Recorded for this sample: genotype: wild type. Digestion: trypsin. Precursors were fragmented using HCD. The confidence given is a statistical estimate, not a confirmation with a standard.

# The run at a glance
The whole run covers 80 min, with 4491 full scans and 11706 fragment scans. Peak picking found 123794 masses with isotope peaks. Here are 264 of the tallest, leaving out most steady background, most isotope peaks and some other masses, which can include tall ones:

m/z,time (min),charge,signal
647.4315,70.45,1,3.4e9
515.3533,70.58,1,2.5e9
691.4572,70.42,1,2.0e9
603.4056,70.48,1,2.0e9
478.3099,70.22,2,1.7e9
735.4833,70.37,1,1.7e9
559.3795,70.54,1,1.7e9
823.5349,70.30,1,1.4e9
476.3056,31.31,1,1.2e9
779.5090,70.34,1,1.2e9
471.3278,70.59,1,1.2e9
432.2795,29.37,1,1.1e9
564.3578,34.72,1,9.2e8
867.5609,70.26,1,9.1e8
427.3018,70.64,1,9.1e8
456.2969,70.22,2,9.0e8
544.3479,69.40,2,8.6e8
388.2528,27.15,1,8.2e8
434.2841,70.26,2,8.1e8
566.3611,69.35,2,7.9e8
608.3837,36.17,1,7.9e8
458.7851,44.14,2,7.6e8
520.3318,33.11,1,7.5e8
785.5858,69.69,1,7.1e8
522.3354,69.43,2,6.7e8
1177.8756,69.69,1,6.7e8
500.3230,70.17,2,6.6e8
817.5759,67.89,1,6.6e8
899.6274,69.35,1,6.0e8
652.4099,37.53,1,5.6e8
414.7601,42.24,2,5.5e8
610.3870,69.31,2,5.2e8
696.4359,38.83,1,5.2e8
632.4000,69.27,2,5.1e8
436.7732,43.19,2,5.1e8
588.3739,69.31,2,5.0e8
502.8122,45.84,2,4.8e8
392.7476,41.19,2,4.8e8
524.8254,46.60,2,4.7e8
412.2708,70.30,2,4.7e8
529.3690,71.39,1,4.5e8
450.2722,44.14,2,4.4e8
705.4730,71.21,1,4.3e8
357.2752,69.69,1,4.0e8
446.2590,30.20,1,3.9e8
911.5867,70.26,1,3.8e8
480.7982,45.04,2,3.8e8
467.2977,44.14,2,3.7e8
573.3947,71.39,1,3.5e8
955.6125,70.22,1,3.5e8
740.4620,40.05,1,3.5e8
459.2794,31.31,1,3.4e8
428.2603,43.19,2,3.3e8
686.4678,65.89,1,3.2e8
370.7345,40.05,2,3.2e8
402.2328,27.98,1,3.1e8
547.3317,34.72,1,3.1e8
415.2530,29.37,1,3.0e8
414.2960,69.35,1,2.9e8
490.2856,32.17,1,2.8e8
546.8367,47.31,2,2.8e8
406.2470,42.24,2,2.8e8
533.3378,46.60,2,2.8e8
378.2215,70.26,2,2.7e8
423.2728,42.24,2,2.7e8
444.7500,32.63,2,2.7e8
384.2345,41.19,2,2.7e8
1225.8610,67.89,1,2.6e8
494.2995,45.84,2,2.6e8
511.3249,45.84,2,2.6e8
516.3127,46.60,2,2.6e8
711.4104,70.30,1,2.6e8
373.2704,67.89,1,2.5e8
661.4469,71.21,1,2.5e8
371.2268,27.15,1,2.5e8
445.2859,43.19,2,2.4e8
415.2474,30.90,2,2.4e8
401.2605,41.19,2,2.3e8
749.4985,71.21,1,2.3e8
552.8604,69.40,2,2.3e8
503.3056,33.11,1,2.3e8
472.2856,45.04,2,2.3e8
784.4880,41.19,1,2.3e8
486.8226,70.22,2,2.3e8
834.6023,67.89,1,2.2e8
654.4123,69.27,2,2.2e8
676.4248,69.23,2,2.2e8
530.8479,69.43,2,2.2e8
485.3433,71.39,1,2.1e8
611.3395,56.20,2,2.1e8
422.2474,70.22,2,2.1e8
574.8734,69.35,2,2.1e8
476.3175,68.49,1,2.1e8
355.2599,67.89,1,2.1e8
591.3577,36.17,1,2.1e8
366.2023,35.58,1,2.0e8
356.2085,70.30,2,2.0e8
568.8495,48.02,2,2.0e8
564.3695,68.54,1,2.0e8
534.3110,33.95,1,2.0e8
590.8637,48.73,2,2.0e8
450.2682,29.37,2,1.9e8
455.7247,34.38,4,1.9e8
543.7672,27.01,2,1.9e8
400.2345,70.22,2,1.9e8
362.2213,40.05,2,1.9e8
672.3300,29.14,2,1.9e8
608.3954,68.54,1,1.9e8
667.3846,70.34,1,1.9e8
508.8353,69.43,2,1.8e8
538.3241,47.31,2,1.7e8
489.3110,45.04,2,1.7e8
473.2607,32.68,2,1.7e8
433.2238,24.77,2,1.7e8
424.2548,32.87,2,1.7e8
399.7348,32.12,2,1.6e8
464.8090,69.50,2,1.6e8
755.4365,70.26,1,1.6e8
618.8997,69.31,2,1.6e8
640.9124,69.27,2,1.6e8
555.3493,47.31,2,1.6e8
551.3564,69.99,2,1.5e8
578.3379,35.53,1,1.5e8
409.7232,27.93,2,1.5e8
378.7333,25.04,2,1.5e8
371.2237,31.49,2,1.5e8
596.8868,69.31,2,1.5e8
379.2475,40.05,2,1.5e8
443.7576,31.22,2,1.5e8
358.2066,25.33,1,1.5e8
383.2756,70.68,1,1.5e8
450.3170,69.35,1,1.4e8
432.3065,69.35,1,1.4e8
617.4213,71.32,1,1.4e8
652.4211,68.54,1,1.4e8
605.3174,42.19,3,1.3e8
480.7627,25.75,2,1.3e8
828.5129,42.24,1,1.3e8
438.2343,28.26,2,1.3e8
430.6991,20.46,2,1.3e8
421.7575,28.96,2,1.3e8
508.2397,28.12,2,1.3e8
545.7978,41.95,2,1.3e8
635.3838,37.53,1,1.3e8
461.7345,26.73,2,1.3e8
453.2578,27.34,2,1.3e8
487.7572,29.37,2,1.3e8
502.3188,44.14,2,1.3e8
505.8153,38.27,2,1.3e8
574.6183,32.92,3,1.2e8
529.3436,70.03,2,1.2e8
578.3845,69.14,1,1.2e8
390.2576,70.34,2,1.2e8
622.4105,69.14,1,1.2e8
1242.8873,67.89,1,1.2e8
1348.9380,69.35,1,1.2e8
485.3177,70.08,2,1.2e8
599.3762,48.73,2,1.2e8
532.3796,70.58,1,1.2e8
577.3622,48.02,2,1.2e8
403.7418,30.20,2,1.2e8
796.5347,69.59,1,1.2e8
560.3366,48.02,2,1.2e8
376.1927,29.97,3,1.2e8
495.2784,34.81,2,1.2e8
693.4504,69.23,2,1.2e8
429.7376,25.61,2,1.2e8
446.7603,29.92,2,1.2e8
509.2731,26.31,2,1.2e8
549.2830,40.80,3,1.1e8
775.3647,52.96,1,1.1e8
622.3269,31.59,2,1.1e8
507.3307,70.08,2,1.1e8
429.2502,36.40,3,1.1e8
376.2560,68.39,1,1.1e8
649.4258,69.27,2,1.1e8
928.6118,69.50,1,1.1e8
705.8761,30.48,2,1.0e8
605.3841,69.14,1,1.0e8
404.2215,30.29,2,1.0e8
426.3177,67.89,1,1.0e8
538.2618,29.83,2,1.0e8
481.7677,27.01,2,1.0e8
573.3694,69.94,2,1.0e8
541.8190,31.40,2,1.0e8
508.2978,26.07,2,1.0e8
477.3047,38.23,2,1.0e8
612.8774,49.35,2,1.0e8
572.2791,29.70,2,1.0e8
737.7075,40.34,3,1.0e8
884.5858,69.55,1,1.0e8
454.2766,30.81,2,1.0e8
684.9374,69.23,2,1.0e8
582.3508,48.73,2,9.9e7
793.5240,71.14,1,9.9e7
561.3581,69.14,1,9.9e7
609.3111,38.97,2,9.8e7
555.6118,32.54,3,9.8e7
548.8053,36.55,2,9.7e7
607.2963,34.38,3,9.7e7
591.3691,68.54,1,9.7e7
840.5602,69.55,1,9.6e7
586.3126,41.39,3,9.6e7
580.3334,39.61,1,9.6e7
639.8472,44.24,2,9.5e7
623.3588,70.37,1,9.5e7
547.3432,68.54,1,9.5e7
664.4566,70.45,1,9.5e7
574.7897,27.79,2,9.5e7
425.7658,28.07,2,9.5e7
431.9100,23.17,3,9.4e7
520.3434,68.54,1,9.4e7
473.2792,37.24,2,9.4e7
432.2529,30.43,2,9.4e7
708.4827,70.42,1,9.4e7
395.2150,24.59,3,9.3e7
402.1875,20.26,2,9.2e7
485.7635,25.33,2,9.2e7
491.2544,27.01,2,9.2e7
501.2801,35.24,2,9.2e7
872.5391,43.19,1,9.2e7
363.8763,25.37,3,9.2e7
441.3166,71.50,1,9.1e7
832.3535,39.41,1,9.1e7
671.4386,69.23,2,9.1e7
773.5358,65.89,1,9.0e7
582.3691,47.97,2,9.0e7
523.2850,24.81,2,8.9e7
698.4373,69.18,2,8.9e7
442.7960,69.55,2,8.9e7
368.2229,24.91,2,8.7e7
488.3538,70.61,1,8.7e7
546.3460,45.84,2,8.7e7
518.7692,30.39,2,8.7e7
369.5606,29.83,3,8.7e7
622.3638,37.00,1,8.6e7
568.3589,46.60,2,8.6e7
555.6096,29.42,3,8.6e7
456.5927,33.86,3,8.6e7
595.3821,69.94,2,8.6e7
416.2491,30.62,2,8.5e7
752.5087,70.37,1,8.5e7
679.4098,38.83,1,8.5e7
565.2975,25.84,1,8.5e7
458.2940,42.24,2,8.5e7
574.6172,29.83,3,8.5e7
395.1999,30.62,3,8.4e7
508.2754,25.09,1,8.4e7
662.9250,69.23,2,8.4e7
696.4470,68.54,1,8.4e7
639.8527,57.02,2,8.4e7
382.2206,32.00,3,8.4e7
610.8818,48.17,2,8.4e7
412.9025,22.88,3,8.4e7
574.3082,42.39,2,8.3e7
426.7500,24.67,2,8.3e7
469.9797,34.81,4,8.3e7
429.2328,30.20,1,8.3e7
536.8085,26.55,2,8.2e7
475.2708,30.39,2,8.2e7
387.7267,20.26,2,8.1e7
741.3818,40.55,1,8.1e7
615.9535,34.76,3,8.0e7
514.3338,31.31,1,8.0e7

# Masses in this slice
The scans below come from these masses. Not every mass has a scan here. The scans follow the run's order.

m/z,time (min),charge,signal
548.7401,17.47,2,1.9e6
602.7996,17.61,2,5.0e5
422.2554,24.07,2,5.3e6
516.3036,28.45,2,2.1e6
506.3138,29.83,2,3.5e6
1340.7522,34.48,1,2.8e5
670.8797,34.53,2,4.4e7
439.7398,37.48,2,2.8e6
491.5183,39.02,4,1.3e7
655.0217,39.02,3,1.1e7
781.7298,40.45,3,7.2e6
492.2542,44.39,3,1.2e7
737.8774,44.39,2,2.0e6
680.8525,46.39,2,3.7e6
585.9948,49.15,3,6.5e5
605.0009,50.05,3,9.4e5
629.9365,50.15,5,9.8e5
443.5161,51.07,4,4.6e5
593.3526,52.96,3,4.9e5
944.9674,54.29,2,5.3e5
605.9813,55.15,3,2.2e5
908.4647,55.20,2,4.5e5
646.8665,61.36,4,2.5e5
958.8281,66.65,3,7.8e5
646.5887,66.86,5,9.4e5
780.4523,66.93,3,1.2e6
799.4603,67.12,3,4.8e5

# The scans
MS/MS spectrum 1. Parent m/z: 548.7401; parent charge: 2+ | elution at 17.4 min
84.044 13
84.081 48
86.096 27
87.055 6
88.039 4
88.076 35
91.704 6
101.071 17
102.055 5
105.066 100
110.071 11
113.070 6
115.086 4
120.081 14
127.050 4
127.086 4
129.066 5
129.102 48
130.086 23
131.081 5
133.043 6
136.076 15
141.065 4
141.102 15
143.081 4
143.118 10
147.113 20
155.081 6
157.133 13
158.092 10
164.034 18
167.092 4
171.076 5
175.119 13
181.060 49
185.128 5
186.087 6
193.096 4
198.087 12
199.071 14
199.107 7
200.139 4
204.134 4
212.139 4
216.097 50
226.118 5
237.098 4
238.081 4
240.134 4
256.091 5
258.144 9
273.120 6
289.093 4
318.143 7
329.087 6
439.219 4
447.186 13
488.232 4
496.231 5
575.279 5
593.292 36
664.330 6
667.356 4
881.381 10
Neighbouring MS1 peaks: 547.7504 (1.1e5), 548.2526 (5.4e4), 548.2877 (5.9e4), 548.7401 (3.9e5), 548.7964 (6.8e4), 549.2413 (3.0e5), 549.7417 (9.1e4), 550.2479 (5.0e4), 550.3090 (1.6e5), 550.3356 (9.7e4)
Peak assignments: 147.113 y1; 439.219 y3; 593.292 y5; 664.330 y6; 881.381 y8; 216.097 b2; 273.120 b3; 129.102 y1-H2O; 130.086 y1-NH3; 258.144 y2-H2O; 575.279 y5-H2O; 198.087 b2-H2O; 199.071 b2-NH3; 256.091 b3-NH3; 226.118 int APG; 318.143 int PGY; 447.186 int PGYE; 84.044 imm(E-H2O); 84.081 imm(K-NH3); 101.071 imm(Q); 102.055 imm(E); 133.043 imm(C(cam)); 136.076 imm(Y)
Suggested sequence: SQGC[Carbamidomethyl]APGYEK (high)

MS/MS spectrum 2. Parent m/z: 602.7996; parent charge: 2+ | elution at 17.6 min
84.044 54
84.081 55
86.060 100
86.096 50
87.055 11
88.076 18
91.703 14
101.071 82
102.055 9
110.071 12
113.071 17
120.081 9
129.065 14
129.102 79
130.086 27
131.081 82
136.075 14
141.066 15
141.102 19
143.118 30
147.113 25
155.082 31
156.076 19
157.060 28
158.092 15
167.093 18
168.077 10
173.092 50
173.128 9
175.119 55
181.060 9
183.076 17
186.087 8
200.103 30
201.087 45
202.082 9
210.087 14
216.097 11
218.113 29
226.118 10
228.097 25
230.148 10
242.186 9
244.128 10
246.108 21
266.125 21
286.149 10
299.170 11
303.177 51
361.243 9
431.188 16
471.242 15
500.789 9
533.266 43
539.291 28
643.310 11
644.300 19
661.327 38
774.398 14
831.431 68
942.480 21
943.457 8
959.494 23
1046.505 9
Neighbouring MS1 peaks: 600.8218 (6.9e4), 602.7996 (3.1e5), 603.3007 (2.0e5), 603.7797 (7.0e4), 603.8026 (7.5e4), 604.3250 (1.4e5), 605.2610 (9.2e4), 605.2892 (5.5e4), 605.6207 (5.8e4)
Peak assignments: 175.119 y1; 303.177 y2; 533.266 y4; 661.327 y5; 831.431 y7; 959.494 y8; 246.108 b2; 431.188 b4; 158.092 y1-NH3; 286.149 y2-NH3; 643.310 y5-H2O; 644.300 y5-NH3; 471.242 y8-H2O^2+; 228.097 b2-H2O; 131.081 a1; 218.113 a2; 299.170 int QGL; 84.044 imm(E-H2O); 86.096 imm(L/I); 101.071 imm(Q); 102.055 imm(E)
Suggested sequence: [Carbamidomethyl]-TSQGLQTEQR (medium)

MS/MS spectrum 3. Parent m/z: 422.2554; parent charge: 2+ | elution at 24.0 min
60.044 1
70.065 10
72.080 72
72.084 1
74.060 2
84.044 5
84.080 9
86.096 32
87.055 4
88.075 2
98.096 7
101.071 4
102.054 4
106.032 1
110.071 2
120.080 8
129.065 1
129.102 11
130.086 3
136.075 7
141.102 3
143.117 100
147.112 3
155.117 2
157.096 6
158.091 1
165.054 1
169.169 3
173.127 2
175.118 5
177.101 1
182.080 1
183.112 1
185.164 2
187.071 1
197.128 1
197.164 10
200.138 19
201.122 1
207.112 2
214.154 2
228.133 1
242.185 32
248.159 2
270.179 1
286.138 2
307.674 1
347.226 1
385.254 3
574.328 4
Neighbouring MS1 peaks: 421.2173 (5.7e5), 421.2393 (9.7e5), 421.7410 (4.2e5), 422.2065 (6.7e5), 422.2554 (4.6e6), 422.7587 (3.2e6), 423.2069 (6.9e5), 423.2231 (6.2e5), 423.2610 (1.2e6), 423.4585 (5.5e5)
Peak assignments: no assignments
Suggested sequence: unidentified

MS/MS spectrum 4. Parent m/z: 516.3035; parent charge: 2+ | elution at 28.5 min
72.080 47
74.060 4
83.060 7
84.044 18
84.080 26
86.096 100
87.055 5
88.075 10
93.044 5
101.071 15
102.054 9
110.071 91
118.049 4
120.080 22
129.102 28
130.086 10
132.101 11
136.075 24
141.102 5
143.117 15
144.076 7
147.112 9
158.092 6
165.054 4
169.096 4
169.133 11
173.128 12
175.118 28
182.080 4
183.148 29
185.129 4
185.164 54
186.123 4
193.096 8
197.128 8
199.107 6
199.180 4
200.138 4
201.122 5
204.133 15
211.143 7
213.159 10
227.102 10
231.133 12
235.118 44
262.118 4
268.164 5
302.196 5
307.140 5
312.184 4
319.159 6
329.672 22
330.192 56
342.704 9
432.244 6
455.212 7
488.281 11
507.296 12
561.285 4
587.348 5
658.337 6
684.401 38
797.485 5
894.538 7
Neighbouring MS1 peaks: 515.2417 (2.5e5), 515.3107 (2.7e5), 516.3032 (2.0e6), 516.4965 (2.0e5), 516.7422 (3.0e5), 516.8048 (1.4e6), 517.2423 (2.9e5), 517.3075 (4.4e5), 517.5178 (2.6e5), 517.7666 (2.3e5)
Peak assignments: 175.118 y1; 488.281 y4; 587.348 y5; 684.401 y6; 342.704 y6^2+; 797.485 y7; 894.538 y8; 235.118 b2; 158.092 y1-NH3; 330.192 b3-H2O; 507.296 precursor-H2O^2+; 169.133 int PV-CO; 183.148 int PL-CO; 185.129 int AL; 197.128 int PV; 211.143 int PL; 268.164 int PVA; 72.080 imm(V); 84.044 imm(E-H2O); 86.096 imm(L/I); 102.054 imm(E); 110.071 imm(H)
Suggested sequence: HPLPVALER (high)

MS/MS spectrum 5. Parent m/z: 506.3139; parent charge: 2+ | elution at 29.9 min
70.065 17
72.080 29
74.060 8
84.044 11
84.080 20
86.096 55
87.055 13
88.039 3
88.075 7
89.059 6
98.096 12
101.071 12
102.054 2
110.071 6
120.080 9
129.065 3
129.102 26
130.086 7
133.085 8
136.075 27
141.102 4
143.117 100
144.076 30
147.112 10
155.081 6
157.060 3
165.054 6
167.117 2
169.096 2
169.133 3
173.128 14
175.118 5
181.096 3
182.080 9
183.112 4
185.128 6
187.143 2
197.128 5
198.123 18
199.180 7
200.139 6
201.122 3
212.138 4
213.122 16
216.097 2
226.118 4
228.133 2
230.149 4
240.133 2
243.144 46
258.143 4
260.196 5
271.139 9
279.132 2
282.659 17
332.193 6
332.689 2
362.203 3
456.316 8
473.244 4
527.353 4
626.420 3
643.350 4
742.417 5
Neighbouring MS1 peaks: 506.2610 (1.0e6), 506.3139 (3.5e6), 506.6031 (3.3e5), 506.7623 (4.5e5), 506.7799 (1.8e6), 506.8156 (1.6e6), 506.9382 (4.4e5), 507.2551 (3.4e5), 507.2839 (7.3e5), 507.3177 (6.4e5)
Peak assignments: 147.112 y1; 260.196 y2; 456.316 y4; 527.353 y5; 626.420 y6; 258.143 b2; 129.102 y1-H2O; 130.086 y1-NH3; 240.133 b2-H2O; 143.117 a1; 230.149 a2; 70.065 imm(P); 72.080 imm(V); 84.044 imm(Q-NH3); 84.080 imm(K-NH3); 86.096 imm(L/I); 101.071 imm(Q)
Suggested sequence: [Carbamidomethyl]-LSQVAPVLK (medium)

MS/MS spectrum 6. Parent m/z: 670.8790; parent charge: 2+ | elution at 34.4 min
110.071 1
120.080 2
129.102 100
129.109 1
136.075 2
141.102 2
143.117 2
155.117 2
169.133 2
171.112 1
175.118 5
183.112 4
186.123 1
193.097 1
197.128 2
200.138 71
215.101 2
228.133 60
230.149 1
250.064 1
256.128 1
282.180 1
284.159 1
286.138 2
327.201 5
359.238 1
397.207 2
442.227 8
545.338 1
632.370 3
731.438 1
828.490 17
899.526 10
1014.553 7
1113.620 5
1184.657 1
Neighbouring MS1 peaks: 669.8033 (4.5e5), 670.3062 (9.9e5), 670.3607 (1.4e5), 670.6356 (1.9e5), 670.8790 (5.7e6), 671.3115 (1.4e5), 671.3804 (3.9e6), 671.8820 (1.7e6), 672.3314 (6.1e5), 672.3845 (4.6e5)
Peak assignments: 175.118 y1; 359.238 y3; 545.338 y5; 632.370 y6; 731.438 y7; 828.490 y8; 899.526 y9; 1014.553 y10; 1113.620 y11; 1184.657 y12; 228.133 b2; 327.201 b3; 442.227 b4; 129.102 a1; 200.138 a2; 143.117 int AV-CO; 169.133 int PV-CO; 171.112 int AV; 197.128 int PV; 215.101 int VD; 284.159 int PVS; 286.138 int AVD
Suggested sequence: [Carbamidomethyl]-VAVDAPVSSVALR (fairly high)

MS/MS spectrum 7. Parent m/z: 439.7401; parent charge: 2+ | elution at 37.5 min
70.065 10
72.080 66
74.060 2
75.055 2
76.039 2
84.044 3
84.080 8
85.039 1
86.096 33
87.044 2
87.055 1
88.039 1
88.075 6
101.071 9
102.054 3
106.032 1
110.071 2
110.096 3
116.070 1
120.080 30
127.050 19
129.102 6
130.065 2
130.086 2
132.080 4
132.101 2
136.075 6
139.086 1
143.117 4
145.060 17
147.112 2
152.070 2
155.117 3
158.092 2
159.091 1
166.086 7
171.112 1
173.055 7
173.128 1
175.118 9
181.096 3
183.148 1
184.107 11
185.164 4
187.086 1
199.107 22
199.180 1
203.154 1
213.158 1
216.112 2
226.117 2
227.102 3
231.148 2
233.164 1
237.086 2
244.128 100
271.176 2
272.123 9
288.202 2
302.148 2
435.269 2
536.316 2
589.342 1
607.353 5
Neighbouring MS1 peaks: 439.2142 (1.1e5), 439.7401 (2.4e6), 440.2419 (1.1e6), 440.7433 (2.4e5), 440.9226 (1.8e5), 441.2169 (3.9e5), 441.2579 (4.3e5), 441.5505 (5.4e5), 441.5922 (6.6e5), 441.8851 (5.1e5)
Peak assignments: 175.118 y1; 288.202 y2; 435.269 y3; 536.316 y4; 607.353 y5; 173.055 b1; 272.123 b2; 158.092 y1-NH3; 271.176 y2-NH3; 589.342 y5-H2O; 145.060 a1; 244.128 a2; 143.117 int VA-CO; 171.112 int VA; 72.080 imm(V); 74.060 imm(T); 86.096 imm(L/I); 88.039 imm(D); 120.080 imm(F)
Suggested sequence: [Carbamidomethyl]-DVATFLR (medium)

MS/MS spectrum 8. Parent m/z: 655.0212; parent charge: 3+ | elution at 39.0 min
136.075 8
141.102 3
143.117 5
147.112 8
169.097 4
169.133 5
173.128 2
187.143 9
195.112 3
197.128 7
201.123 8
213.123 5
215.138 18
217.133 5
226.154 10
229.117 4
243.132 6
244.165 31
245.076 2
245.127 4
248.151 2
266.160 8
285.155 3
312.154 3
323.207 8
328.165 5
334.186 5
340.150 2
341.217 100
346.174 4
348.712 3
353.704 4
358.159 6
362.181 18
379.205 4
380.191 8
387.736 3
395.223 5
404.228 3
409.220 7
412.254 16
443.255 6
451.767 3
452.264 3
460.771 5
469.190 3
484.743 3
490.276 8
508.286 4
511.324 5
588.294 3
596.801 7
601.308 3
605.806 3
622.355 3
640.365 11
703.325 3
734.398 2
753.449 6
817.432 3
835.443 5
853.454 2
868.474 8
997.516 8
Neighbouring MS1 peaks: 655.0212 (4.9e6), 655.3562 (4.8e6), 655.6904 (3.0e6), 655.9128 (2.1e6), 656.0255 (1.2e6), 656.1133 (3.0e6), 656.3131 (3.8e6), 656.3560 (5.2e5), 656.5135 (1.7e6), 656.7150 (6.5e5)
Peak assignments: 147.112 y1; 244.165 y2; 341.217 y3; 412.254 y4; 511.324 y5; 640.365 y6; 753.449 y7; 868.474 y8; 997.516 y9; 243.132 b2; 380.191 b3; 508.286 b4; 853.454 b7; 605.806 b10^2+; 226.154 y2-H2O; 323.207 y3-H2O; 622.355 y6-H2O; 362.181 b3-H2O; 490.276 b4-H2O; 734.398 b6-H2O; 835.443 b7-H2O; 596.801 b10-H2O^2+; 215.138 a2; 141.102 int AP-CO; 169.097 int AP; 195.112 int PP; 201.123 int DI-CO; 217.133 int PF-CO; 229.117 int DI; 245.076 int ED; 245.127 int PF; 266.160 int HK; 328.165 int PFT-H2O; 340.150 int IED-H2O; 346.174 int PFT; 358.159 int IED; 703.325 int PFTIED
Suggested sequence: ELHKPFTIEDIEVAPPK (high)

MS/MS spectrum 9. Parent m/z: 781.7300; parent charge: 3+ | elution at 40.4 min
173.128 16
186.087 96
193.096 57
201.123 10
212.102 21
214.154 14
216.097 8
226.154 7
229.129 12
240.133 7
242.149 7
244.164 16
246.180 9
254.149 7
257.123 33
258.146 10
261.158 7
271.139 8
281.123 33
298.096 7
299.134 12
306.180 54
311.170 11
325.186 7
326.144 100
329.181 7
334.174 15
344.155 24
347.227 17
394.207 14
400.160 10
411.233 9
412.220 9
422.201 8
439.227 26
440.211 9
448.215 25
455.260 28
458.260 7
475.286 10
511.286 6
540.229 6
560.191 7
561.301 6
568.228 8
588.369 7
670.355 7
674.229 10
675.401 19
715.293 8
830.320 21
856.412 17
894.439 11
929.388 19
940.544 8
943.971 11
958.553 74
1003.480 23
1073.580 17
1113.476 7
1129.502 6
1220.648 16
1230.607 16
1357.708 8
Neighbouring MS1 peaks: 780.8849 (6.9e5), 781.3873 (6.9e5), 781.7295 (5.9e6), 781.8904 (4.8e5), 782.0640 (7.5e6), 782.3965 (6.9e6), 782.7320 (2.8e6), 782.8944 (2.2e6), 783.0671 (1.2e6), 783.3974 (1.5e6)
Peak assignments: 246.180 y2; 347.227 y3; 475.286 y4; 588.369 y5; 675.401 y6; 958.553 y9; 1073.580 y10; 1220.648 y11; 1357.708 y12; 894.439 y16^2+; 943.971 y17^2+; 186.087 b2; 257.123 b3; 344.155 b4; 458.260 y4-NH3; 940.544 y9-H2O; 670.355 y12-H2O^2+; 326.144 b4-H2O; 439.227 b5-H2O; 229.129 a3; 173.128 int SI-CO; 201.123 int SI; 214.154 int LQ-CO; 216.097 int GAS; 242.149 int LQ; 271.139 int GVN; 298.096 int C[Carbamidomethyl]H; 311.170 int SLQ-H2O; 329.181 int SLQ; 400.160 int HFD; 560.191 int C[Carbamidomethyl]HFD
Suggested sequence: [Carbamidomethyl]-AGASIVGVNC[Carbamidomethyl]HFDPSVSLQTVK (medium)

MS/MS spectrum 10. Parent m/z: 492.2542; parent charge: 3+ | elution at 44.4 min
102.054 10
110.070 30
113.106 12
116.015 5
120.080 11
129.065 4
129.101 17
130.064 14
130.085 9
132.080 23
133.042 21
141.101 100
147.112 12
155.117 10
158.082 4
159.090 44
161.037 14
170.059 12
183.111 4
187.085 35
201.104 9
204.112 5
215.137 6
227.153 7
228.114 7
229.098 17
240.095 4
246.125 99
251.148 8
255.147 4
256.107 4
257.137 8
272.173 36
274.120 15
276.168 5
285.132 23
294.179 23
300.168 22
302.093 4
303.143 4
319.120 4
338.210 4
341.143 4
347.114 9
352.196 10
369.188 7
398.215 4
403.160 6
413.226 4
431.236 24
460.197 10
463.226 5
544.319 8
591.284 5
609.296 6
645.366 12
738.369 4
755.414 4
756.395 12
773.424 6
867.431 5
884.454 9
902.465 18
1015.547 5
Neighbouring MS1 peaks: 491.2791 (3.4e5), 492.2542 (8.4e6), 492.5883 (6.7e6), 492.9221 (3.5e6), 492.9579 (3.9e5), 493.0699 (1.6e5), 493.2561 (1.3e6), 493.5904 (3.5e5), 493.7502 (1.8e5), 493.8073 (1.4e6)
Peak assignments: 147.112 y1; 294.179 y2; 431.236 y3; 544.319 y4; 645.366 y5; 773.424 y6; 902.465 y7; 1015.547 y8; 300.168 b2; 460.197 b3; 591.284 b9^2+; 129.101 y1-H2O; 130.085 y1-NH3; 276.168 y2-H2O; 413.226 y3-H2O; 755.414 y6-H2O; 756.395 y6-NH3; 884.454 y7-H2O; 272.173 a2; 352.196 int TLH; 398.215 int LHF; 403.160 int C[Carbamidomethyl]IE; 102.054 imm(E); 110.070 imm(H); 120.080 imm(F); 133.042 imm(C(cam)); 159.090 imm(W)
Suggested sequence: LWC[Carbamidomethyl]IEQTLHFK (high)

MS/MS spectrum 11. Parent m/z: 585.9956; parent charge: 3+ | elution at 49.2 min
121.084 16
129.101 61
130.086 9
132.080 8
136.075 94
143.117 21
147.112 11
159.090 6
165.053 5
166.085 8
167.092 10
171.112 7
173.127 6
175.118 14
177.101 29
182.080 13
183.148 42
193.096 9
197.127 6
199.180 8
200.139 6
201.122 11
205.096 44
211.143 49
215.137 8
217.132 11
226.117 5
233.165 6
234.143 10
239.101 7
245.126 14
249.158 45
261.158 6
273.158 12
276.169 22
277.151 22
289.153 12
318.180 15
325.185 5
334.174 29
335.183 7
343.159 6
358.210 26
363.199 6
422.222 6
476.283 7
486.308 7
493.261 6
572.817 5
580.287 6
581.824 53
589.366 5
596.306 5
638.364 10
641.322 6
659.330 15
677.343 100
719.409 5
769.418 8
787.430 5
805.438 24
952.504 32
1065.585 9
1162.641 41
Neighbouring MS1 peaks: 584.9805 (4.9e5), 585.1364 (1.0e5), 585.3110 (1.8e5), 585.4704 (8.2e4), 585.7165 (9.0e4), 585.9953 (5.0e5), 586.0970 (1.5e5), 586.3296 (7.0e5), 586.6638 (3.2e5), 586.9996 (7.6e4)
Peak assignments: 147.112 y1; 234.143 y2; 422.222 y4; 493.261 y5; 580.287 y6; 677.343 y7; 805.438 y8; 952.504 y9; 1065.585 y10; 1162.641 y11; 581.824 y11^2+; 638.364 y12^2+; 205.096 b2; 318.180 b3; 129.101 y1-H2O; 130.086 y1-NH3; 659.330 y7-H2O; 787.430 y8-H2O; 572.817 y11-H2O^2+; 177.101 a2; 143.117 int GL-CO; 171.112 int GL; 183.148 int LP-CO; 211.143 int LP; 233.165 int LF-CO; 249.158 int LY-CO; 261.158 int LF; 276.169 int FK; 277.151 int LY; 334.174 int GLY; 343.159 int PSAS; 358.210 int PLF; 486.308 int PLFK; 136.075 imm(Y)
Suggested sequence: FGLYLPLFKPSASTSK (high)

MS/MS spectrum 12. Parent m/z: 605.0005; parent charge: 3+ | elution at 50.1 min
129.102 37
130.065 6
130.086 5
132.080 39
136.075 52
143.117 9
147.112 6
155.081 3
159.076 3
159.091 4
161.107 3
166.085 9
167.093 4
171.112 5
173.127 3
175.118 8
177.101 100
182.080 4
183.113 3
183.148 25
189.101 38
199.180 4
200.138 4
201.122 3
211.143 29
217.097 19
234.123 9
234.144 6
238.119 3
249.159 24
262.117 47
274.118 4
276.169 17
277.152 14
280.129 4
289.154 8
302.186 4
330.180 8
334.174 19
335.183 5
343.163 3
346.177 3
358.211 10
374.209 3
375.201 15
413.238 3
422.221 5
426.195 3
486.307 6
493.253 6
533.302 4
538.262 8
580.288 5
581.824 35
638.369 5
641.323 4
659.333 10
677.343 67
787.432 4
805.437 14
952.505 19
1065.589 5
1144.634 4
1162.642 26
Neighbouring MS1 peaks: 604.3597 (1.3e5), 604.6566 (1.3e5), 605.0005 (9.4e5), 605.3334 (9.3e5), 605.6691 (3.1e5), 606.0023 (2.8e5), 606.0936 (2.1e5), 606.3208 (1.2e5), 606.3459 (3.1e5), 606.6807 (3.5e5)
Compared with scan 11, this peptide measures about 57.01 Da heavier. Shared peaks include scan 11's y6, y7, y8, y9, y10, y11, y11^2+ and y12^2+. Shifted by that mass: scan 11's b2 to 262.117, b3 to 375.201.
Peak assignments: 147.112 y1; 234.144 y2; 422.221 y4; 580.288 y6; 677.343 y7; 805.437 y8; 952.505 y9; 1065.589 y10; 533.302 y10^2+; 1162.642 y11; 581.824 y11^2+; 638.369 y12^2+; 262.117 b2; 375.201 b3; 538.262 b4; 129.102 y1-H2O; 130.086 y1-NH3; 659.333 y7-H2O; 787.432 y8-H2O; 1144.634 y11-H2O; 177.101 a1; 234.123 a2; 143.117 int GL-CO; 159.076 int SA; 171.112 int GL; 183.148 int LP-CO; 211.143 int LP; 249.159 int LY-CO; 276.169 int FK; 277.152 int LY; 334.174 int GLY; 343.163 int PSAS; 358.211 int PLF; 486.307 int PLFK; 136.075 imm(Y)
Suggested sequence: [Carbamidomethyl]-FGLYLPLFKPSASTSK (medium)

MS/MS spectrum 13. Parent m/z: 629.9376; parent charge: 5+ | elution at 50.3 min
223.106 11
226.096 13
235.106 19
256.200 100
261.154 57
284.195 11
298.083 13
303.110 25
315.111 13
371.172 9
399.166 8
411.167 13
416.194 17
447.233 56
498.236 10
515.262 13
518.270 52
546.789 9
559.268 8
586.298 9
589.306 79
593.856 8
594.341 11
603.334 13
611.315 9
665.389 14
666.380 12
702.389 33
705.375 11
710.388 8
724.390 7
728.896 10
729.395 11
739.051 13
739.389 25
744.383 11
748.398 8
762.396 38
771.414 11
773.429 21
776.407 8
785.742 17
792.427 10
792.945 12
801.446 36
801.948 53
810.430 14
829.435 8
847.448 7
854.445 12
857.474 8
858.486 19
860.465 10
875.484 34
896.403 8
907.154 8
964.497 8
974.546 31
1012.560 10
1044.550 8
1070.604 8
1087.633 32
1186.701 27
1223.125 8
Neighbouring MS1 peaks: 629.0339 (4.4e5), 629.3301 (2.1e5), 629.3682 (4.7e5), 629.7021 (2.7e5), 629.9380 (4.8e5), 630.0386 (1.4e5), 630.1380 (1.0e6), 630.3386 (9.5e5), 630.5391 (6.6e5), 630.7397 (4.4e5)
Peak assignments: 261.154 y3; 447.233 y4; 518.270 y5; 589.306 y6; 702.389 y7; 773.429 y8; 860.465 y9; 728.896 y15^2+; 810.430 y16^2+; 315.111 b2; 546.789 b8^2+; 603.334 b9^2+; 739.051 b18^3+; 665.389 int PRPWK; 729.395 y15^2+ isotope; 739.389 b18^3+ isotope
Suggested sequence: [Carbamidomethyl]-C[Carbamidomethyl]PLPRPWKLSFSYGRALQASALAAWGGK (medium)

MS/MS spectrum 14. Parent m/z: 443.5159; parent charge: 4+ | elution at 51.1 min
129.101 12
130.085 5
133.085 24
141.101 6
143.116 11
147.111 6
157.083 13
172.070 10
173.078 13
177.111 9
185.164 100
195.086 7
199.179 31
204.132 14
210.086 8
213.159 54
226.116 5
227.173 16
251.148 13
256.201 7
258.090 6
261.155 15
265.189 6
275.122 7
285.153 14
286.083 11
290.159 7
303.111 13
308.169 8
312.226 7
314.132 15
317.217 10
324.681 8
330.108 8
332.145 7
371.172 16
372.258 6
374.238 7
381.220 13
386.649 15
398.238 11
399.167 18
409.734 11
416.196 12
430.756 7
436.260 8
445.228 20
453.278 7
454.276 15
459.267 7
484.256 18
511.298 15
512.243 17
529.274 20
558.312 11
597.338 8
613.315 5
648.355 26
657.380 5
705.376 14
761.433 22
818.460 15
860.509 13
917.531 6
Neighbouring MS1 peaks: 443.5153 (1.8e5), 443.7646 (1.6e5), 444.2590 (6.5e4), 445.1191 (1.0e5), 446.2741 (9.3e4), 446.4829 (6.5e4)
Peak assignments: 147.111 y1; 204.132 y2; 317.217 y3; 454.276 y4; 648.355 y5; 324.681 y5^2+; 705.376 y6; 818.460 y7; 409.734 y7^2+; 917.531 y8; 459.267 y8^2+; 227.173 b2; 398.238 b4; 529.274 b5; 129.101 y1-H2O; 130.085 y1-NH3; 199.179 a2; 256.201 a3; 285.153 int LGN; 303.111 int GNM; 308.169 int HLG; 312.226 int VIV; 416.196 int LGNM; 445.228 int H[Carbamidomethyl]HL
Suggested sequence: LLGNMIVIVLGH[Carbamidomethyl]HLGK (low) / LLGNMIVIVLGHH[Carbamidomethyl]LGK (very low)
The doubt is over which residue is modified.

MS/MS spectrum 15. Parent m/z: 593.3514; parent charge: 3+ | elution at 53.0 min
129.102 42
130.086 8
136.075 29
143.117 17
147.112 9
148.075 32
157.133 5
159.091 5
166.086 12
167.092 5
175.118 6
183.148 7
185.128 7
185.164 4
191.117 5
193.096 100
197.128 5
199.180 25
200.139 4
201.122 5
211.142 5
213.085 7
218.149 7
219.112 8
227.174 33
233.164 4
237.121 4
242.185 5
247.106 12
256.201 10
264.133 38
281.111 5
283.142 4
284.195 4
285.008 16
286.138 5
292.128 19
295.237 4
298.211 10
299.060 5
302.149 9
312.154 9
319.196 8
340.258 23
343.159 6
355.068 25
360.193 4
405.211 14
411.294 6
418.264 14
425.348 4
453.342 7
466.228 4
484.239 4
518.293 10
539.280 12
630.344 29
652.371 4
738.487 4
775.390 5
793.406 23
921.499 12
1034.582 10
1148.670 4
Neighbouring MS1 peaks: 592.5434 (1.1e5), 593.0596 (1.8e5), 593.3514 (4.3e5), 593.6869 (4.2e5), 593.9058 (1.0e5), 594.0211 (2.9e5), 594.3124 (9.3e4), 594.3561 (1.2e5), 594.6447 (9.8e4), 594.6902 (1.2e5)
Peak assignments: 147.112 y1; 218.149 y2; 319.196 y3; 418.264 y4; 630.344 y6; 793.406 y7; 921.499 y8; 1034.582 y9; 292.128 b2; 405.211 b3; 518.293 b4; 129.102 y1-H2O; 130.086 y1-NH3; 200.139 y2-H2O; 201.122 y2-NH3; 775.390 y7-H2O; 193.096 a1; 264.133 a2; 157.133 int AL-CO; 185.128 int AL; 199.180 int LL-CO; 213.085 int PD; 227.174 int LL; 242.185 int LK; 298.211 int ALL; 312.154 int PDV; 340.258 int LLL; 411.294 int ALLL; 453.342 int LLLL; 484.239 int PDVTA; 136.075 imm(Y)
Suggested sequence: [Carbamidomethyl]-YALLLLLKYPDVTAK (medium)

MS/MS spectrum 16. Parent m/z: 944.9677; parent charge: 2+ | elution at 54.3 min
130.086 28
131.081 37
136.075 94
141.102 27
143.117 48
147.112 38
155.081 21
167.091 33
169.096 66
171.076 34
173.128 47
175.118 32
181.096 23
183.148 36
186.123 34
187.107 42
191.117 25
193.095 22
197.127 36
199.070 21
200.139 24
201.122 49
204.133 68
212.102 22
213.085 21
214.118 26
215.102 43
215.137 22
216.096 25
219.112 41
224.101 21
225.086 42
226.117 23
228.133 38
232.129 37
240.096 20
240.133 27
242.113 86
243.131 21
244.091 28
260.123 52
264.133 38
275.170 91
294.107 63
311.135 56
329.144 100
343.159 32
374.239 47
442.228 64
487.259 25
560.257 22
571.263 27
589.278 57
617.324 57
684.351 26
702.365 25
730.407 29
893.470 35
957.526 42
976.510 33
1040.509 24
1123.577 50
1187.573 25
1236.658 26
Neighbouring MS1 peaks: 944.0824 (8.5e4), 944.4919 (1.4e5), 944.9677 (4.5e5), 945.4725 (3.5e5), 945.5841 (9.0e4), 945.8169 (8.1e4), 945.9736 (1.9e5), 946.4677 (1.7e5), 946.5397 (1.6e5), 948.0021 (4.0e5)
Peak assignments: 147.112 y1; 204.133 y2; 275.170 y3; 374.239 y4; 617.324 y6; 730.407 y7; 893.470 y8; 1040.509 y9; 1187.573 y10; 260.123 b2; 589.278 b5; 702.365 b6; 130.086 y1-NH3; 186.123 y2-H2O; 187.107 y2-NH3; 976.510 y9-CH4SO; 1123.577 y10-CH4SO; 1236.658 y11-CH4SO; 242.113 b2-H2O; 329.144 b3-H2O; 442.228 b4-H2O; 684.351 b6-H2O; 131.081 a1; 232.129 a2; 173.128 int SL-CO; 200.139 int LN-CO; 201.122 int SL; 215.137 int LE-CO; 216.096 int NE-CO; 228.133 int LN; 243.131 int LE; 244.091 int NE; 343.159 int NEV; 136.075 imm(Y)
Suggested sequence: [Carbamidomethyl]-TTSLELFM[Oxidation]YLNEVAGK (medium)

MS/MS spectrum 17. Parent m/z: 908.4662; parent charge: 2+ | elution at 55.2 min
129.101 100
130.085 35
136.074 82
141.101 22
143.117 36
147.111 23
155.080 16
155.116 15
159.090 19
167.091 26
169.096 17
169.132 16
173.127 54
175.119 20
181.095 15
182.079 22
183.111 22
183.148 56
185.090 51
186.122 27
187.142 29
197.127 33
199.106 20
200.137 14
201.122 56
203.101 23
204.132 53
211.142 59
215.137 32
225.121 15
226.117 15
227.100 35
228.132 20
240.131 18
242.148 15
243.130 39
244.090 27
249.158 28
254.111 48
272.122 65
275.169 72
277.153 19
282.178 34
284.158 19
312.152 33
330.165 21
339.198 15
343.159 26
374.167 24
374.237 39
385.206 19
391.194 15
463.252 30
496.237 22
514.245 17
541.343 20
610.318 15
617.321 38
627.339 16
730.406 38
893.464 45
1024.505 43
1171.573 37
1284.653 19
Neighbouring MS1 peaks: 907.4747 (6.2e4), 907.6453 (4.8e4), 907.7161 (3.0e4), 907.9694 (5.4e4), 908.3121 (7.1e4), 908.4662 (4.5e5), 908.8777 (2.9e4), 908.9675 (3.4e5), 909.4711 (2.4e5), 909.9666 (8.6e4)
Peak assignments: 147.111 y1; 204.132 y2; 275.169 y3; 374.237 y4; 617.321 y6; 730.406 y7; 893.464 y8; 1024.505 y9; 1171.573 y10; 1284.653 y11; 203.101 b2; 129.101 y1-H2O; 130.085 y1-NH3; 186.122 y2-H2O; 185.090 b2-H2O; 272.122 b3-H2O; 385.206 b4-H2O; 514.245 b5-H2O; 228.132 int VAG; 312.152 int SLE-H2O; 330.165 int SLE; 343.159 int NEV; 391.194 int YLN; 136.074 imm(Y)
Suggested sequence: TTSLELFMYLNEVAGK (high)

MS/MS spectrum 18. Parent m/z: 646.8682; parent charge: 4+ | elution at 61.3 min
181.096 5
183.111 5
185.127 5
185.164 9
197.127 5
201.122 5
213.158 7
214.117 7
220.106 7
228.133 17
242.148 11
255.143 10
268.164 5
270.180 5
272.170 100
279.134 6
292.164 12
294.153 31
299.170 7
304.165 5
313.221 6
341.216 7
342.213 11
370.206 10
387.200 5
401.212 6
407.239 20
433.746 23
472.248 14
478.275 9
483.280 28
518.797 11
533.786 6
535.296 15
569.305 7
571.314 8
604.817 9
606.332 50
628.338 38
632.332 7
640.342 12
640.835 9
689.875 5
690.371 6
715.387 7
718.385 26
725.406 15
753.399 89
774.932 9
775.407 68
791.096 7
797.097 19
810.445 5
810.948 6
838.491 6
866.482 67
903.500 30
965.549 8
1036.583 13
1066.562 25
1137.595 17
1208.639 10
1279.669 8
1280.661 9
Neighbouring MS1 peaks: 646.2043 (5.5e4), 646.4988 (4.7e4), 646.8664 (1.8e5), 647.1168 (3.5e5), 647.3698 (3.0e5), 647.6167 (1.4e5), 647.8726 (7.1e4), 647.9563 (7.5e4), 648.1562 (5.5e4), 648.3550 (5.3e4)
Peak assignments: 272.170 y2; 401.212 y3; 472.248 y4; 571.314 y5; 628.338 y6; 775.407 y7; 903.500 y8; 1066.562 y9; 533.786 y9^2+; 1137.595 y10; 569.305 y10^2+; 1208.639 y11; 604.817 y11^2+; 1279.669 y12; 640.342 y12^2+; 689.875 y13^2+; 718.385 y14^2+; 774.932 y15^2+; 810.445 y16^2+; 294.153 b2; 407.239 b3; 478.275 b4; 535.296 b5; 606.332 b6; 753.399 b7; 866.482 b8; 433.746 b8^2+; 965.549 b9; 483.280 b9^2+; 1036.583 b10; 518.797 b10^2+; 255.143 y2-NH3; 725.406 a7; 838.491 a8; 185.127 int IA; 185.164 int IV-CO; 213.158 int IV; 214.117 int AAA; 228.133 int GVA; 242.148 int IAG; 270.180 int LGV; 292.164 int YK; 299.170 int GVAA; 304.165 int FGV; 341.216 int VALG; 690.371 y13^2+ isotope; 810.948 y16^2+ isotope; 1280.661 y12 isotope
Suggested sequence: [Carbamidomethyl]-VHIAGAFIVALGVAAAYKFGVAEPR (low) / VH[Carbamidomethyl]IAGAFIVALGVAAAYKFGVAEPR (very low)
The doubt is over which residue is modified.

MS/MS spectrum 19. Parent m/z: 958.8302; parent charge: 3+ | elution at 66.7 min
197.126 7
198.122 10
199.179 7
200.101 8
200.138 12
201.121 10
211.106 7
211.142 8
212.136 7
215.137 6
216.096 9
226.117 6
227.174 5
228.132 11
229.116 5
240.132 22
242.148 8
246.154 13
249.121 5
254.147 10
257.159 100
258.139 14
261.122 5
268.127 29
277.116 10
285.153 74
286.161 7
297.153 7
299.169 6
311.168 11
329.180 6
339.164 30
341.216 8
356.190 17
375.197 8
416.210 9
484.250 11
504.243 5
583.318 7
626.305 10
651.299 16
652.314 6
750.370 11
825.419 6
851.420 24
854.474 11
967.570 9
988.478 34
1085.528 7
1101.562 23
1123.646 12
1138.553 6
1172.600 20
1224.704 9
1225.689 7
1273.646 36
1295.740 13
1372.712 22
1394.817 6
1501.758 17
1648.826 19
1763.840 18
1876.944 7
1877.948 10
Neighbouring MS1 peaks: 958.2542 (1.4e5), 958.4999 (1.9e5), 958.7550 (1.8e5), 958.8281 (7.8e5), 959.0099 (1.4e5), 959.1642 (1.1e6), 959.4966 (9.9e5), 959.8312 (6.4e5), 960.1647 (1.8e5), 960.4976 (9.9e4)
Peak assignments: 246.154 y2; 375.197 y3; 504.243 y4; 651.299 y5; 750.370 y6; 851.420 y7; 988.478 y8; 1101.562 y9; 1172.600 y10; 1273.646 y11; 1372.712 y12; 1501.758 y13; 1648.826 y14; 1763.840 y15; 1876.944 y16; 285.153 b2; 356.190 b3; 484.250 b4; 583.318 b5; 268.127 b2-NH3; 339.164 b3-NH3; 257.159 a2; 199.179 int LL-CO; 200.101 int AQ; 200.138 int QV-CO; 201.121 int VT; 216.096 int TN; 227.174 int LL; 228.132 int QV; 229.116 int LD; 249.121 int FE-CO; 277.116 int FE; 299.169 int AQV; 311.168 int TNL-H2O; 329.180 int TNL; 341.216 int NLL; 416.210 int QVST; 1877.948 y16 isotope
Suggested sequence: [Carbamidomethyl]-NLAQVSTNLLDFEVTALHTVFEEAR (medium)

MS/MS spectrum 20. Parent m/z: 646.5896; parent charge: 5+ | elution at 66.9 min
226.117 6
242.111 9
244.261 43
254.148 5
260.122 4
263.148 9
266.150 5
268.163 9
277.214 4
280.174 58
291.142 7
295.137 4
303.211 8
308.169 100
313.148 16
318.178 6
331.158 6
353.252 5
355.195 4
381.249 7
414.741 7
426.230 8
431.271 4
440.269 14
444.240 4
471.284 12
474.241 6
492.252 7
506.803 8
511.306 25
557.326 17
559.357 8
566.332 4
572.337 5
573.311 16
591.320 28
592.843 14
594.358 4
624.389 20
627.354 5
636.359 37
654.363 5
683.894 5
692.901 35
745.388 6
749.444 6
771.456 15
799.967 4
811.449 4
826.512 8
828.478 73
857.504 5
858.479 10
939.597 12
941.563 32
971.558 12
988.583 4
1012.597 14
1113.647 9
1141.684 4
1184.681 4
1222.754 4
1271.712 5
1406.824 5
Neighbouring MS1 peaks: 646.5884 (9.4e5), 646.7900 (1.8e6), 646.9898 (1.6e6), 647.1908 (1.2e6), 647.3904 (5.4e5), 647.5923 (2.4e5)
Peak assignments: 303.211 y2; 440.269 y3; 511.306 y4; 624.389 y5; 771.456 y6; 828.478 y7; 414.741 y7^2+; 941.563 y8; 471.284 y8^2+; 1012.597 y9; 506.803 y9^2+; 1113.647 y10; 557.326 y10^2+; 1184.681 y11; 592.843 y11^2+; 1271.712 y12; 636.359 y12^2+; 692.901 y13^2+; 749.444 y14^2+; 799.967 y15^2+; 308.169 b2; 492.252 b4; 591.320 b5; 745.388 b7; 858.479 b8; 971.558 b9; 811.449 y7-NH3; 627.354 y12-H2O^2+; 683.894 y13-H2O^2+; 474.241 b4-H2O; 573.311 b5-H2O; 857.504 b16-H2O^2+; 280.174 a2; 242.111 int SAT-H2O; 254.148 int VPG; 260.122 int SAT; 268.163 int PGL; 318.178 int LFG; 331.158 int SATA; 381.249 int PGLL
Suggested sequence: [Carbamidomethyl]-HLPSVPGLLKLFGLTTILSATALGFLAHKR (low)

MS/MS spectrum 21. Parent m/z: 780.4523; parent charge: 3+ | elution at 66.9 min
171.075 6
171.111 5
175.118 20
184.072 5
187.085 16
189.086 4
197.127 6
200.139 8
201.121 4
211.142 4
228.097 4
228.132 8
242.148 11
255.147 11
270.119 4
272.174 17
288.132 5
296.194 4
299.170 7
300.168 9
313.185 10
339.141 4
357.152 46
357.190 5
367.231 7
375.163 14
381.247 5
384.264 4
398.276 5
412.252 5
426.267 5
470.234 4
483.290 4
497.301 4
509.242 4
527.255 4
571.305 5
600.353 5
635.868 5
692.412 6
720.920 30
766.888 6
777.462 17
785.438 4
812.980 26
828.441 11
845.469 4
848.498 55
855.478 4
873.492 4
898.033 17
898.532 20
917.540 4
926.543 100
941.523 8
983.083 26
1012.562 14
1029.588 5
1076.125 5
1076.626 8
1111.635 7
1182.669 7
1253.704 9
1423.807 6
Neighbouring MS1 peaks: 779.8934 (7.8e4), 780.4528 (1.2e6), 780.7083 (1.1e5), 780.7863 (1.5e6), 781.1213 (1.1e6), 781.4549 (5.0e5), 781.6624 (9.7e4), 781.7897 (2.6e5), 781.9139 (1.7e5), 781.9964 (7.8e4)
Peak assignments: 175.118 y1; 845.469 y7; 1029.588 y9; 600.353 y11^2+; 635.868 y12^2+; 692.412 y13^2+; 720.920 y14^2+; 777.462 y15^2+; 812.980 y16^2+; 848.498 y17^2+; 898.033 y18^2+; 926.543 y19^2+; 983.083 y20^2+; 1076.125 y21^2+; 189.086 b2; 375.163 b3; 571.305 y4-NH3; 828.441 y7-NH3; 941.523 y8-NH3; 1012.562 y9-NH3; 1111.635 y10-NH3; 1182.669 y11-NH3; 1253.704 y12-NH3; 1423.807 y14-NH3; 917.540 y19-H2O^2+; 171.075 b2-H2O; 357.152 b3-H2O; 470.234 b4-H2O; 527.255 b5-H2O; 171.111 int LG; 201.121 int TV; 228.132 int GVA; 242.148 int VAA; 270.119 int TW-H2O; 272.174 int WL-CO; 288.132 int TW; 299.170 int GVAA; 300.168 int WL; 313.185 int AALG; 357.190 int WLG; 898.532 y18^2+ isotope; 1076.626 y21^2+ isotope
Suggested sequence: STWLGVAALGLAAVALGTVAWRR (high)

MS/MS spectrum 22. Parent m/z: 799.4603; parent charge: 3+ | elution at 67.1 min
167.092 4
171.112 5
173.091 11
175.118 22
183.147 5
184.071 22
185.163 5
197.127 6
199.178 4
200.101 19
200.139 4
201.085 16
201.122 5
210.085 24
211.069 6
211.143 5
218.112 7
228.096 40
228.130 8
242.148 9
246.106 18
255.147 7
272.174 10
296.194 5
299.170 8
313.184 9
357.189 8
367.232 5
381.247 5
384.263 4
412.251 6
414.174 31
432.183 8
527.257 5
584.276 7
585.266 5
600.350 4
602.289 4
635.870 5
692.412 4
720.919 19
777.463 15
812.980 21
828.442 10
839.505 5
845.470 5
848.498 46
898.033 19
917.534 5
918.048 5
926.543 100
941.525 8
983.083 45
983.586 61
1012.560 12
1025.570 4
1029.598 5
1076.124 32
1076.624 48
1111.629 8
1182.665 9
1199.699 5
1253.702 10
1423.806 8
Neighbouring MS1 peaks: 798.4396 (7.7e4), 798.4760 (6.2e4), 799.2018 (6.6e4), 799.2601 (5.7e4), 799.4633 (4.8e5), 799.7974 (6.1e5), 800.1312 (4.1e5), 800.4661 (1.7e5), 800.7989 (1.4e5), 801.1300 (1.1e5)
Compared with scan 21, this peptide measures about 57.02 Da heavier. The peaks in common include that scan's y14^2+, y15^2+, y16^2+, y17^2+, y18^2+, y19^2+, y20^2+ and y21^2+. Moved by the same mass: scan 21's b2 to 246.106, b3 to 432.183.
Peak assignments: 175.118 y1; 845.470 y7; 1029.598 y9; 1199.699 y11; 600.350 y11^2+; 635.870 y12^2+; 692.412 y13^2+; 720.919 y14^2+; 777.463 y15^2+; 812.980 y16^2+; 848.498 y17^2+; 898.033 y18^2+; 926.543 y19^2+; 983.083 y20^2+; 1076.124 y21^2+; 246.106 b2; 432.183 b3; 602.289 b5; 1111.629 b22^2+; 828.442 y7-NH3; 941.525 y8-NH3; 1012.560 y9-NH3; 1182.665 y11-NH3; 1253.702 y12-NH3; 1423.806 y14-NH3; 917.534 y19-H2O^2+; 228.096 b2-H2O; 414.174 b3-H2O; 527.257 b4-H2O; 584.276 b5-H2O; 218.112 a2; 171.112 int LG; 201.122 int TV; 242.148 int VAA; 299.170 int GVAA; 313.184 int AALG; 357.189 int WLG; 983.586 y20^2+ isotope; 1076.624 y21^2+ isotope
Suggested sequence: [Carbamidomethyl]-STWLGVAALGLAAVALGTVAWRR (medium)

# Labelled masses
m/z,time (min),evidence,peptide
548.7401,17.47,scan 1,SQGC[Carbamidomethyl]APGYEK
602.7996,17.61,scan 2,[Carbamidomethyl]-TSQGLQTEQR (uncertain)
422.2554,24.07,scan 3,unassigned
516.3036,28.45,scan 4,HPLPVALER
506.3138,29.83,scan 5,[Carbamidomethyl]-LSQVAPVLK (uncertain)
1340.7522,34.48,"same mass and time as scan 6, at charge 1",[Carbamidomethyl]-VAVDAPVSSVALR
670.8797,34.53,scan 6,[Carbamidomethyl]-VAVDAPVSSVALR
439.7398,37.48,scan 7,[Carbamidomethyl]-DVATFLR (uncertain)
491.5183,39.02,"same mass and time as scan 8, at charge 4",ELHKPFTIEDIEVAPPK
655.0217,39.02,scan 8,ELHKPFTIEDIEVAPPK
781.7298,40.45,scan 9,[Carbamidomethyl]-AGASIVGVNC[Carbamidomethyl]HFDPSVSLQTVK (uncertain)
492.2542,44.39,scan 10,LWC[Carbamidomethyl]IEQTLHFK
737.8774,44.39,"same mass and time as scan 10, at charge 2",LWC[Carbamidomethyl]IEQTLHFK
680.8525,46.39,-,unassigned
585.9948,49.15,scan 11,FGLYLPLFKPSASTSK
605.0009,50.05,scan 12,[Carbamidomethyl]-FGLYLPLFKPSASTSK (uncertain)
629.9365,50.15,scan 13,[Carbamidomethyl]-C[Carbamidomethyl]PLPRPWKLSFSYGRALQASALAAWGGK (uncertain)
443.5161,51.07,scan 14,LLGNMIVIVLGH[Carbamidomethyl]HLGK (only a guess)
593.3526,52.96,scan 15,[Carbamidomethyl]-YALLLLLKYPDVTAK (uncertain)
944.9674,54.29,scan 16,[Carbamidomethyl]-TTSLELFM[Oxidation]YLNEVAGK (uncertain)
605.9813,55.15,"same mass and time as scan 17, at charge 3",TTSLELFMYLNEVAGK
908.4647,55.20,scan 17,TTSLELFMYLNEVAGK
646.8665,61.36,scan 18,[Carbamidomethyl]-VHIAGAFIVALGVAAAYKFGVAEPR (uncertain)
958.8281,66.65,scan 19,[Carbamidomethyl]-NLAQVSTNLLDFEVTALHTVFEEAR (uncertain)
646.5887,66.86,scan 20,[Carbamidomethyl]-HLPSVPGLLKLFGLTTILSATALGFLAHKR (only a guess)
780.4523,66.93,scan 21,STWLGVAALGLAAVALGTVAWRR
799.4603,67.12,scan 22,[Carbamidomethyl]-STWLGVAALGLAAVALGTVAWRR (uncertain)